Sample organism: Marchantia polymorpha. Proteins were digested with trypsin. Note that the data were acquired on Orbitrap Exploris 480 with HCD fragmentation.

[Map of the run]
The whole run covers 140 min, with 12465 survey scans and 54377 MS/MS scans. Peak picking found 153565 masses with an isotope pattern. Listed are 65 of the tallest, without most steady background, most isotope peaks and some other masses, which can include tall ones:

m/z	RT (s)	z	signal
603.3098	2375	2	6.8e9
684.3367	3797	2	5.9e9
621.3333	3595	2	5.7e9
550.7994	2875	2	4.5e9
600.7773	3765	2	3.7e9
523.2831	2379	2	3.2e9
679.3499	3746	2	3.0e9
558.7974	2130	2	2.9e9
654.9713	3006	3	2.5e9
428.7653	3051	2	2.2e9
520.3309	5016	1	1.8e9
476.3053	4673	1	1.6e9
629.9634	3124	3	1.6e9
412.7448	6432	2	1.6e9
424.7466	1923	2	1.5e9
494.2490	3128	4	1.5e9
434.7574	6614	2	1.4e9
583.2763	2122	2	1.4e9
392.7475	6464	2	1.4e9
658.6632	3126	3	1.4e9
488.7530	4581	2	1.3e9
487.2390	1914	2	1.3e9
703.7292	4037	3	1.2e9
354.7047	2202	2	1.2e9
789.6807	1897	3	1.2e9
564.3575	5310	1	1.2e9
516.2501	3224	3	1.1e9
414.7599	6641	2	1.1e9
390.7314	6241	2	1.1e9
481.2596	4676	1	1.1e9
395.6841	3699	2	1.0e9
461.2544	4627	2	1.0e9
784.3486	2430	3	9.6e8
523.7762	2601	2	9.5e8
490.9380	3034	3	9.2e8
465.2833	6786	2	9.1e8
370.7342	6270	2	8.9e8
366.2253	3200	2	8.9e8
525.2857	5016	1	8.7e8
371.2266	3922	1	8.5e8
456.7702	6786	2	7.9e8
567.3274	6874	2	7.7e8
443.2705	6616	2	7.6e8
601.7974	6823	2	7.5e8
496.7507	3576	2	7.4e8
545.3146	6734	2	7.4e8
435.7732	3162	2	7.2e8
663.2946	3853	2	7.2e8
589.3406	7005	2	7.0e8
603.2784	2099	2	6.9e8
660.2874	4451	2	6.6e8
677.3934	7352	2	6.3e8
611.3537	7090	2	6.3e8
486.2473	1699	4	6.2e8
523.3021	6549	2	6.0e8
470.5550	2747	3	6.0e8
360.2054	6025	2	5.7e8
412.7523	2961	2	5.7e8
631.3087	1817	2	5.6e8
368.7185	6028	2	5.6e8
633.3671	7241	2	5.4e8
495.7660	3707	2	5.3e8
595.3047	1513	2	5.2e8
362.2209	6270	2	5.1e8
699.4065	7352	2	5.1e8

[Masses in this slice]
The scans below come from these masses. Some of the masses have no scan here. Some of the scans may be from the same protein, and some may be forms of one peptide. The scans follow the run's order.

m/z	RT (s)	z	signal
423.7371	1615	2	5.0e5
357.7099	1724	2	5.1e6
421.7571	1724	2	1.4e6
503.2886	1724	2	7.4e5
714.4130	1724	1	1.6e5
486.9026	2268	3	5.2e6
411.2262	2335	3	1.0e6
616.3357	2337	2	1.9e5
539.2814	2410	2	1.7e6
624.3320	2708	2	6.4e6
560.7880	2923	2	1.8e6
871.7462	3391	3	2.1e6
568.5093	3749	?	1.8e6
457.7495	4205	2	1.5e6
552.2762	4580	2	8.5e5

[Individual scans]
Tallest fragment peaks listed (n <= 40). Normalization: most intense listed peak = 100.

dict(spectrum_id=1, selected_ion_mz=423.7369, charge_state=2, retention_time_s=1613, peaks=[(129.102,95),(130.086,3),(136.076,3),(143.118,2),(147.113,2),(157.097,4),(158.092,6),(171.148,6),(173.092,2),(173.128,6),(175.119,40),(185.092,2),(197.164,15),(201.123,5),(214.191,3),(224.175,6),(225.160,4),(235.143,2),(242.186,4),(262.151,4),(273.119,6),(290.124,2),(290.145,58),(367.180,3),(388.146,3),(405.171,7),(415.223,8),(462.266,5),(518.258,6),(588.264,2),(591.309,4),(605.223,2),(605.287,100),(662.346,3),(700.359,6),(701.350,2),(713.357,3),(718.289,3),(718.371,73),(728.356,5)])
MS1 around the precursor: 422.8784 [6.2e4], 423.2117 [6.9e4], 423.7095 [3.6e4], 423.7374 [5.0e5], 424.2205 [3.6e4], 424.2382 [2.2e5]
Fragment assignments:
605.29: y5
718.37: y6
290.15: y2
175.12: y1
415.22: precursor-NH3(2+)
405.17: y3
518.26: y4
224.18: b2-H2O
173.13: int(LS-CO)
158.09: y1-NH3
700.36: y6-H2O
273.12: y2-NH3
201.12: int(LS)
225.16: b2-NH3
242.19: b2
214.19: a2
388.15: y3-NH3
588.26: y5-NH3
701.35: y6-NH3
Likeliest peptide: KLSIDDR
Posterior probability: 0.99
Source protein: Ubiquitin-specific protease family C19-related protein (MARPO_YA0007, A0A2R6VWY6)

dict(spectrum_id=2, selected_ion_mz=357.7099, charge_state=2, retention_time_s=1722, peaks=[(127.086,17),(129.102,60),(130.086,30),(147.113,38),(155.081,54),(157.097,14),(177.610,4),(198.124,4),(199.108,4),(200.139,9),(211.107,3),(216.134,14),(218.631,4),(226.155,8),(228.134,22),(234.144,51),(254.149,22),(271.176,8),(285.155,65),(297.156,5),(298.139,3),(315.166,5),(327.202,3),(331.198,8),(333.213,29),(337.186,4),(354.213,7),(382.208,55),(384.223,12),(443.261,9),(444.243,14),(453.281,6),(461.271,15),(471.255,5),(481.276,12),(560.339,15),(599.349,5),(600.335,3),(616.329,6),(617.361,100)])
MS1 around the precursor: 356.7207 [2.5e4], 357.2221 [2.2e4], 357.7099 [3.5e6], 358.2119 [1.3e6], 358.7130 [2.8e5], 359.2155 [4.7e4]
Fragment assignments:
617.36: y6
285.16: int(GVQ)
129.10: y1-H2O
382.21: b4
155.08: b2
234.14: y2
147.11: y1
130.09: y1-NH3
333.21: y3
254.15: b3
228.13: int(VQ)
127.09: a2
560.34: y5
461.27: y4
157.10: int(GV)
444.24: y4-NH3
216.13: y2-H2O
481.28: b5
384.22: int(GVQV)
443.26: y4-H2O
200.14: int(VQ-CO)
226.16: a3
354.21: a4
453.28: a5
315.17: int(QVS)
297.16: int(QVS-H2O)
599.35: y6-H2O
327.20: int(VQV)
600.34: y6-NH3
Likeliest peptide: PGVQVSK
Posterior probability: 0.99
Source protein: Ubiquitin-specific protease family C19-related protein (MARPO_YA0007, A0A2R6VWY6)

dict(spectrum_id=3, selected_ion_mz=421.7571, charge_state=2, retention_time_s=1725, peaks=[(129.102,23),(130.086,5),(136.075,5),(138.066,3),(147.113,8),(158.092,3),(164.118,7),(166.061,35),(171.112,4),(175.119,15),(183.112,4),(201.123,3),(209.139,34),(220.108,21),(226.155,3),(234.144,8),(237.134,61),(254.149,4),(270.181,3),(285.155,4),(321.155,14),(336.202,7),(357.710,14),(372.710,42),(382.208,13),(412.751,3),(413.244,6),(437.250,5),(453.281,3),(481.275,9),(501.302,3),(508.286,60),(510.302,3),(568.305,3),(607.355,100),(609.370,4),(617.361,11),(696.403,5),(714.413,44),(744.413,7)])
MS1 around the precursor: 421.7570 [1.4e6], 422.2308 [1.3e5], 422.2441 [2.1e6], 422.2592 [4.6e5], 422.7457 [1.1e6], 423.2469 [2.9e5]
Compared with scan 2, the neutral mass is about 128.09 Da heavier. The peaks in common include scan 2's y1, y2 and y6. Shifted by that mass: scan 2's b4 to 510.30 (b5 here), b5 to 609.37 (b6 here).
Fragment assignments:
714.41: y7
129.10: y1-H2O
357.71: y7(2+)
617.36: y6
234.14: y2
147.11: y1
413.24: precursor-NH3(2+)
130.09: y1-NH3
696.40: b7
609.37: b6
183.11: b4-NH3(2+)
226.16: b2
510.30: b5
412.75: precursor-H2O(2+)
Likeliest peptide: KPGVQVSK
Posterior probability: 0.98
Source protein: Ubiquitin-specific protease family C19-related protein (MARPO_YA0007, A0A2R6VWY6)

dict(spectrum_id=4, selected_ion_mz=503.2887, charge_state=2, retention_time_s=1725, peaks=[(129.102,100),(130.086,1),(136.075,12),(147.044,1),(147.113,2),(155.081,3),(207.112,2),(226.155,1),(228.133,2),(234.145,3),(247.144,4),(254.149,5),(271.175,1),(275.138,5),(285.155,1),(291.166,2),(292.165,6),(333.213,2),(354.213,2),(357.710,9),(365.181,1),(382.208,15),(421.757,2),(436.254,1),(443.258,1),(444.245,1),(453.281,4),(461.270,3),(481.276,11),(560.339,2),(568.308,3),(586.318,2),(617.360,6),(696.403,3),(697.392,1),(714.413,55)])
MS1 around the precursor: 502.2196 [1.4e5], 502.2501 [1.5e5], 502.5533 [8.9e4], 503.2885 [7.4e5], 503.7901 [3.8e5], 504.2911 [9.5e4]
Against scan 3, this peptide measures about 163.06 Da heavier. The two peak together, so the shorter may have broken off the longer in the ion source. The peaks in common include that scan's y1, y2, y6, y7 and y7(2+).
Fragment assignments:
129.10: y1-H2O
714.41: y7
382.21: int(PGVQ)
136.08: imm(Y)
481.28: int(PGVQV)
357.71: y7(2+)
292.17: b2
617.36: y6
254.15: int(PGV)
275.14: b2-NH3
461.27: y4
568.31: int(PGVQVS)
234.15: y2
696.40: y7-H2O
155.08: int(PG)
147.11: y1
421.76: y8(2+)
228.13: int(VQ)
560.34: y5
333.21: y3
285.16: int(GVQ)
697.39: y7-NH3
444.25: y4-NH3
443.26: y4-H2O
130.09: y1-NH3
226.16: int(KP)
Likeliest peptide: YKPGVQVSK
Posterior probability: 0.99
Source protein: Ubiquitin-specific protease family C19-related protein (MARPO_YA0007, A0A2R6VWY6)

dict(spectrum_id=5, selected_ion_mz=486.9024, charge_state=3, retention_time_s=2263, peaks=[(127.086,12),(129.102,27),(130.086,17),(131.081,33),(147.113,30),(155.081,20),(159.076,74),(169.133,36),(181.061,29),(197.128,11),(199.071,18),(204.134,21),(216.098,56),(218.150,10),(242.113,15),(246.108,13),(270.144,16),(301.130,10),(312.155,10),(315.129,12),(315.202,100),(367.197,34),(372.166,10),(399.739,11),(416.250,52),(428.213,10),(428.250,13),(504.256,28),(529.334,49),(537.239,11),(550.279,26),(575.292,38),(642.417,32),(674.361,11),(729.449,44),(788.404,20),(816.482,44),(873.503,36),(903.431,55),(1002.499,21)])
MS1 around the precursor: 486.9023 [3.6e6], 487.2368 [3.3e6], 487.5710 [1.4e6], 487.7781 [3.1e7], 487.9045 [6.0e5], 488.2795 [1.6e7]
Fragment assignments:
216.10: b2
903.43: y8
575.29: y5
367.20: y3
147.11: y1
504.26: y4
129.10: y1-H2O
550.28: y10(2+)
204.13: y2
1002.50: y9
788.40: y7
199.07: b2-NH3
130.09: y1-NH3
242.11: int(SGP)
674.36: y6
312.16: int(PVD)
428.21: int(VDNV)
372.17: int(AHY)
Likeliest peptide: SQSGPVDNVAHYGK
Posterior probability: 0.99
Source protein: Ubiquitin-specific protease family C19-related protein (MARPO_YA0007, A0A2R6VWY6)

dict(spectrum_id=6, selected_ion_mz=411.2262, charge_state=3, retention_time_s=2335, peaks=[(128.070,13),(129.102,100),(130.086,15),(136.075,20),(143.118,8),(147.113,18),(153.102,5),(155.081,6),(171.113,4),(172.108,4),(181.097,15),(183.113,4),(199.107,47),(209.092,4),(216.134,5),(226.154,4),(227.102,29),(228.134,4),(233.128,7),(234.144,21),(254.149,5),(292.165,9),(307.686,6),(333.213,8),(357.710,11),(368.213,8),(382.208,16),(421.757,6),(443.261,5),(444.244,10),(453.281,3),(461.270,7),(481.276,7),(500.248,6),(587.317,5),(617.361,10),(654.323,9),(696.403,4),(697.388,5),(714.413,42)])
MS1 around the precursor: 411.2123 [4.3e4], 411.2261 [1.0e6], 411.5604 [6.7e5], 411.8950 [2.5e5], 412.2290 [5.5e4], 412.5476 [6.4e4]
Against scan 4, the neutral mass is about 226.09 Da heavier. Recurring here: that scan's y1, y2, y3, y4, y6, y7, y7(2+) and y8(2+).
Fragment assignments:
129.10: y1-H2O
199.11: a2
714.41: y7
227.10: b2
234.14: y2
136.08: imm(Y)
147.11: y1
382.21: int(PGVQ)
130.09: y1-NH3
128.07: a1
357.71: y7(2+)
444.24: y4-NH3
617.36: y6
654.32: b6-H2O
292.17: int(YK)
333.21: y3
481.28: int(PGVQV)
461.27: y4
155.08: int(PG)
500.25: b4-H2O
421.76: y8(2+)
443.26: y4-H2O
254.15: int(PGV)
216.13: y2-H2O
697.39: y7-NH3
226.15: int(KP)
209.09: b2-H2O
696.40: y7-H2O
228.13: int(VQ)
Likeliest peptide: (+26.02)-EAYKPGVQVSK
Posterior probability: 0.85
Source protein: Ubiquitin-specific protease family C19-related protein (MARPO_YA0007, A0A2R6VWY6)

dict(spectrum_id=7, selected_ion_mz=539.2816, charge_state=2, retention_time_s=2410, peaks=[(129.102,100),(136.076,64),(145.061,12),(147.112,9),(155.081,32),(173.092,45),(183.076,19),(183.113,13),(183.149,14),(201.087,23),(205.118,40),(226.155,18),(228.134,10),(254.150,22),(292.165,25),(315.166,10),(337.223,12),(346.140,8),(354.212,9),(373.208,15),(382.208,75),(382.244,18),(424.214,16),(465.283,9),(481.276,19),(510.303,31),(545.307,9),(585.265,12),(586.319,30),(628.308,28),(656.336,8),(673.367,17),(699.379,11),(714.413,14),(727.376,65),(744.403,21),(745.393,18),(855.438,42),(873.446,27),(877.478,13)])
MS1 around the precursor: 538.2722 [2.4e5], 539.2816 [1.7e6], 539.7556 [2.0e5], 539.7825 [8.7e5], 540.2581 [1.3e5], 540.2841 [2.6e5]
Fragment assignments:
382.21: int(PGVQ)
727.38: b7-H2O
136.08: imm(Y)
173.09: a2
855.44: b8-H2O
205.12: y2
155.08: int(PG)
586.32: y6
628.31: b6-H2O
873.45: b8
292.17: int(YK)
201.09: b2
254.15: int(PGV)
481.28: int(PGVQV)
183.08: b2-H2O
382.24: int(KPGV)
226.16: int(KP)
745.39: b7
714.41: y7
877.48: y8
228.13: int(VQ)
315.17: y3-H2O
346.14: b3-H2O
Likeliest peptide: EAYKPGVQVS
Posterior probability: 0.99
Source protein: Ubiquitin-specific protease family C19-related protein (MARPO_YA0007, A0A2R6VWY6)

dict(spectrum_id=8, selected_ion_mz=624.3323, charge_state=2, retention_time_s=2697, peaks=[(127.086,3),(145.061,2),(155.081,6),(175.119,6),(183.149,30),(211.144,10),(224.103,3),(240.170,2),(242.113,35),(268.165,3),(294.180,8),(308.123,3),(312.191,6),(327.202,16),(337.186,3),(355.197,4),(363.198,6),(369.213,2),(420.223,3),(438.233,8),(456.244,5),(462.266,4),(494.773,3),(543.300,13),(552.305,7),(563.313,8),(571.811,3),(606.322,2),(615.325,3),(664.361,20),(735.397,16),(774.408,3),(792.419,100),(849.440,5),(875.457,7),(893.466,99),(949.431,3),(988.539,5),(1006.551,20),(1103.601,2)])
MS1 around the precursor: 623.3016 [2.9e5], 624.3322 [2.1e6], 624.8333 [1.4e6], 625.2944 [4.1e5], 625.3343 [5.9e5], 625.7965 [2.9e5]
Fragment assignments:
792.42: y8
893.47: y9
242.11: b3
183.15: int(PL-CO)
664.36: y6
1006.55: y10
327.20: a4
735.40: y7
543.30: y11-H2O(2+)
211.14: int(PL)
294.18: int(PLT-H2O)
563.31: y5
438.23: b5-H2O
552.31: y11(2+)
875.46: y9-H2O
363.20: y3
175.12: y1
312.19: int(PLT)
155.08: int(GP)
988.54: y10-H2O
456.24: b5
355.20: b4
462.27: y4
268.17: int(GPL)
774.41: y8-H2O
224.10: b3-H2O
127.09: int(GP-CO)
615.33: precursor-H2O(2+)
571.81: y12-H2O(2+)
494.77: y10-H2O(2+)
337.19: b4-H2O
369.21: int(GPLT)
145.06: b2
1103.60: y11
Likeliest peptide: SGPLTGATTVSTR
Posterior probability: 0.99
Source protein: Ubiquitin-specific protease family C19-related protein (MARPO_YA0007, A0A2R6VWY6)

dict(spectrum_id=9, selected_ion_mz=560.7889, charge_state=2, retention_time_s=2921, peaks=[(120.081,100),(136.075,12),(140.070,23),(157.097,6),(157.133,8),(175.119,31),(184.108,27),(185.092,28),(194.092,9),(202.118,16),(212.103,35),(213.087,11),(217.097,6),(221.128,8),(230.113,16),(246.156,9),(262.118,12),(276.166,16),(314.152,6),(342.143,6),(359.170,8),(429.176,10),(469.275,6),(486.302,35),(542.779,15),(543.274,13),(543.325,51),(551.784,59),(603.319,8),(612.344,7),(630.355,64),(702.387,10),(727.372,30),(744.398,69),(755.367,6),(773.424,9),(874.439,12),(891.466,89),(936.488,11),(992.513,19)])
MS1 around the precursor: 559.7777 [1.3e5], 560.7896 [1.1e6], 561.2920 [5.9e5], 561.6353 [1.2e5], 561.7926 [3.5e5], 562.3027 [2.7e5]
Fragment assignments:
120.08: imm(F)
891.47: y8
744.40: y7
630.36: y6
551.78: precursor-H2O(2+)
543.33: y5
212.10: b2-H2O
486.30: y4
175.12: y1
727.37: y7-NH3
992.51: y9
230.11: b2
276.17: y2
202.12: a2
262.12: int(FN)
874.44: y8-NH3
213.09: b2-NH3
359.17: b3-H2O
612.34: y6-H2O
469.28: y4-NH3
Likeliest peptide: QTFNSGPLTR
Posterior probability: 0.99
Source protein: Ubiquitin-specific protease family C19-related protein (MARPO_YA0007, A0A2R6VWY6)

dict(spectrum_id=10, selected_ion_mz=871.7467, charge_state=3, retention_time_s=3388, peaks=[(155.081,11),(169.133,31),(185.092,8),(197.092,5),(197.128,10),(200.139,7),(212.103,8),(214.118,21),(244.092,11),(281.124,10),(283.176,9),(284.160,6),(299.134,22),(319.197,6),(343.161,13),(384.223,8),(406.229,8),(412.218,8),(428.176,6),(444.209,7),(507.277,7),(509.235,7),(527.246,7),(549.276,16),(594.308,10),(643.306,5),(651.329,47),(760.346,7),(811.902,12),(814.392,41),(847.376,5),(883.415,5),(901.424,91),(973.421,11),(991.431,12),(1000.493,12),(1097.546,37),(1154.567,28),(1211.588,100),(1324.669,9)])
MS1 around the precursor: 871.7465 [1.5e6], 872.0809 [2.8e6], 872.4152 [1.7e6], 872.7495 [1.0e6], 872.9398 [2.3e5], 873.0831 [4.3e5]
Fragment assignments:
1211.59: y13
901.42: y9
651.33: y7
814.39: y8
1097.55: y11
169.13: int(PV-CO)
1154.57: y12
299.13: int(PSN)
214.12: b2
549.28: y11(2+)
343.16: b3
1000.49: y10
811.90: y17(2+)
991.43: b10
244.09: int(NE)
155.08: int(GP)
973.42: b10-H2O
594.31: y6
281.12: int(PSN-H2O)
197.13: int(PV)
1324.67: y14
185.09: int(SP)
406.23: y4
212.10: int(GGP)
412.22: int(PSNI)
507.28: y5
527.25: b5-H2O
760.35: b7
444.21: b4
200.14: y2-H2O
284.16: int(PVS)
319.20: y3
197.09: b2-NH3
883.42: y9-H2O
847.38: b8
Likeliest peptide: VNETTSQSGSPSNIGGPVSYGSTSTAK
Posterior probability: 0.99
Source protein: Ubiquitin-specific protease family C19-related protein (MARPO_YA0007, A0A2R6VWY6)

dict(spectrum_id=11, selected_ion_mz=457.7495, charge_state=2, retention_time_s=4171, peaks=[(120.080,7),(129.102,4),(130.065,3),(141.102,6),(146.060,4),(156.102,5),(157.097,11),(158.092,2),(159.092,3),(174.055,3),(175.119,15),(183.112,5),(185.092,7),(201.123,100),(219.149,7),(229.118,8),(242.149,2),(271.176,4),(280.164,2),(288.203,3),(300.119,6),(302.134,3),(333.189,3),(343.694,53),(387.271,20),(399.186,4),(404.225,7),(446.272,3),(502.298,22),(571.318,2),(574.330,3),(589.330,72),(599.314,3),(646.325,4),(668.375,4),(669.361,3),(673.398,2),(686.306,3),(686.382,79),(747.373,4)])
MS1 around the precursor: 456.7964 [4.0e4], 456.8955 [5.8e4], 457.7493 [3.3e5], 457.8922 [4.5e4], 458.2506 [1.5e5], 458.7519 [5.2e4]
Fragment assignments:
201.12: a2
686.38: y6
589.33: y5
343.69: y6(2+)
502.30: y4
387.27: y3
175.12: y1
157.10: int(PS-CO)
229.12: b2
185.09: int(PS)
300.12: int(PSD)
271.18: y2-NH3
399.19: int(PSDV)
668.38: y6-H2O
669.36: y6-NH3
302.13: int(SDV)
288.20: y2
158.09: y1-NH3
571.32: y5-H2O
Likeliest peptide: DLPSDVLR
Posterior probability: 0.99
Source protein: Ubiquitin-specific protease family C19-related protein (MARPO_YA0007, A0A2R6VWY6)

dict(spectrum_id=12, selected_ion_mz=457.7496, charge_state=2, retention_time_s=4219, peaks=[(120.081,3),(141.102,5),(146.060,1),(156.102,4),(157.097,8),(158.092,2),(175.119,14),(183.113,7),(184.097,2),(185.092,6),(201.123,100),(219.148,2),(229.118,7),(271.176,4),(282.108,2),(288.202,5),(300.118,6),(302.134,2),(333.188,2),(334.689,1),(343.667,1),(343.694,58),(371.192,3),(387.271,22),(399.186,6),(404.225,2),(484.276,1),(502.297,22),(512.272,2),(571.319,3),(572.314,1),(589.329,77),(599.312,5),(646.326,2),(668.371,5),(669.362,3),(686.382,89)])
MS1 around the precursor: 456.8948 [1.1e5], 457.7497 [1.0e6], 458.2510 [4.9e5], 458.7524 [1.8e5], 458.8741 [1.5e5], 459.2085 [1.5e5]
Same precursor as scan 11. Recurring here: that scan's b2, y1, y2, y3, y4, y5, y6 and y6(2+).
Fragment assignments:
201.12: a2
686.38: y6
589.33: y5
343.69: y6(2+)
502.30: y4
387.27: y3
175.12: y1
157.10: int(PS-CO)
229.12: b2
399.19: int(PSDV)
300.12: int(PSD)
185.09: int(PS)
668.37: y6-H2O
288.20: y2
271.18: y2-NH3
669.36: y6-NH3
571.32: y5-H2O
158.09: y1-NH3
302.13: int(SDV)
282.11: int(PSD-H2O)
512.27: int(PSDVL)
334.69: y6-H2O(2+)
Likeliest peptide: DLPSDVLR
Posterior probability: 0.99
Source protein: Ubiquitin-specific protease family C19-related protein (MARPO_YA0007, A0A2R6VWY6)

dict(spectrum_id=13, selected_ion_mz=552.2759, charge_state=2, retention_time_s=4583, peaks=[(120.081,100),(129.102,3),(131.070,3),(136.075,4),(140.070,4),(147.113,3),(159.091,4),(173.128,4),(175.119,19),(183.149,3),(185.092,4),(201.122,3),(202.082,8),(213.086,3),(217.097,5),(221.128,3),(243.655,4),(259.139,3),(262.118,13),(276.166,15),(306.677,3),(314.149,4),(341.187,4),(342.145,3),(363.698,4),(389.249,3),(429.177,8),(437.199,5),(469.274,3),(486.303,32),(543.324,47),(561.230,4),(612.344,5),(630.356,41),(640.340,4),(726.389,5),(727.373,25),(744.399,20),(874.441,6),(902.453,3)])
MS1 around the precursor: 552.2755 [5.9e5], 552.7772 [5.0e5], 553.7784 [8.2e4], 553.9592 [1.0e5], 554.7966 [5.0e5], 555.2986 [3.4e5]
Relative to scan 9, the neutral mass is about 17.03 Da lighter. The peaks in common include scan 9's y1, y2, y4, y5, y6 and y7. Shifted by that mass: scan 9's b2 to 213.09.
Fragment assignments:
120.08: imm(F)
543.32: y5
630.36: y6
486.30: y4
727.37: y7-NH3
744.40: y7
175.12: y1
276.17: y2
262.12: int(FN)
202.08: int(NS)
874.44: y8-NH3
726.39: y7-H2O
612.34: y6-H2O
561.23: b5
185.09: a2
363.70: y7-H2O(2+)
342.15: b3-H2O
213.09: b2
306.68: y6-H2O(2+)
389.25: y3
469.27: y4-NH3
259.14: y2-NH3
Likeliest peptide: (-17.03)-QTFNSGPLTR
Posterior probability: 0.99
Source protein: Ubiquitin-specific protease family C19-related protein (MARPO_YA0007, A0A2R6VWY6)

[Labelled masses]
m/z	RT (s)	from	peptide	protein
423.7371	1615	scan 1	KLSIDDR	Ubiquitin-specific protease family C19-related protein (A0A2R6VWY6)
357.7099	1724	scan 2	PGVQVSK	Ubiquitin-specific protease family C19-related protein (A0A2R6VWY6)
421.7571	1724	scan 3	KPGVQVSK	Ubiquitin-specific protease family C19-related protein (A0A2R6VWY6)
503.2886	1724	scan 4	YKPGVQVSK	Ubiquitin-specific protease family C19-related protein (A0A2R6VWY6)
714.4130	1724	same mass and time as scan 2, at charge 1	PGVQVSK	Ubiquitin-specific protease family C19-related protein (A0A2R6VWY6)
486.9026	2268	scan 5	SQSGPVDNVAHYGK	Ubiquitin-specific protease family C19-related protein (A0A2R6VWY6)
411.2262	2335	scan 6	(+26.02)-EAYKPGVQVSK	Ubiquitin-specific protease family C19-related protein (A0A2R6VWY6)
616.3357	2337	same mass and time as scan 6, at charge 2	(+26.02)-EAYKPGVQVSK	Ubiquitin-specific protease family C19-related protein (A0A2R6VWY6)
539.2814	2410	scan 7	EAYKPGVQVS	Ubiquitin-specific protease family C19-related protein (A0A2R6VWY6)
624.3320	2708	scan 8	SGPLTGATTVSTR	Ubiquitin-specific protease family C19-related protein (A0A2R6VWY6)
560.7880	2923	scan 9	QTFNSGPLTR	Ubiquitin-specific protease family C19-related protein (A0A2R6VWY6)
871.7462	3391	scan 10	VNETTSQSGSPSNIGGPVSYGSTSTAK	Ubiquitin-specific protease family C19-related protein (A0A2R6VWY6)
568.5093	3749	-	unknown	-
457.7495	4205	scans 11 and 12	DLPSDVLR	Ubiquitin-specific protease family C19-related protein (A0A2R6VWY6)
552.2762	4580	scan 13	(-17.03)-QTFNSGPLTR	Ubiquitin-specific protease family C19-related protein (A0A2R6VWY6)

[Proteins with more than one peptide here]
- Scans 1, 2, 3, 4, 5, 6, 7, 8, 9, 10, 11, 12 and 13: 11 peptides of Ubiquitin-specific protease family C19-related protein (MARPO_YA0007, A0A2R6VWY6). These scans cover residues 124-157, 167-193, 227-240, 445-452 and 458-464 of its 534 residues.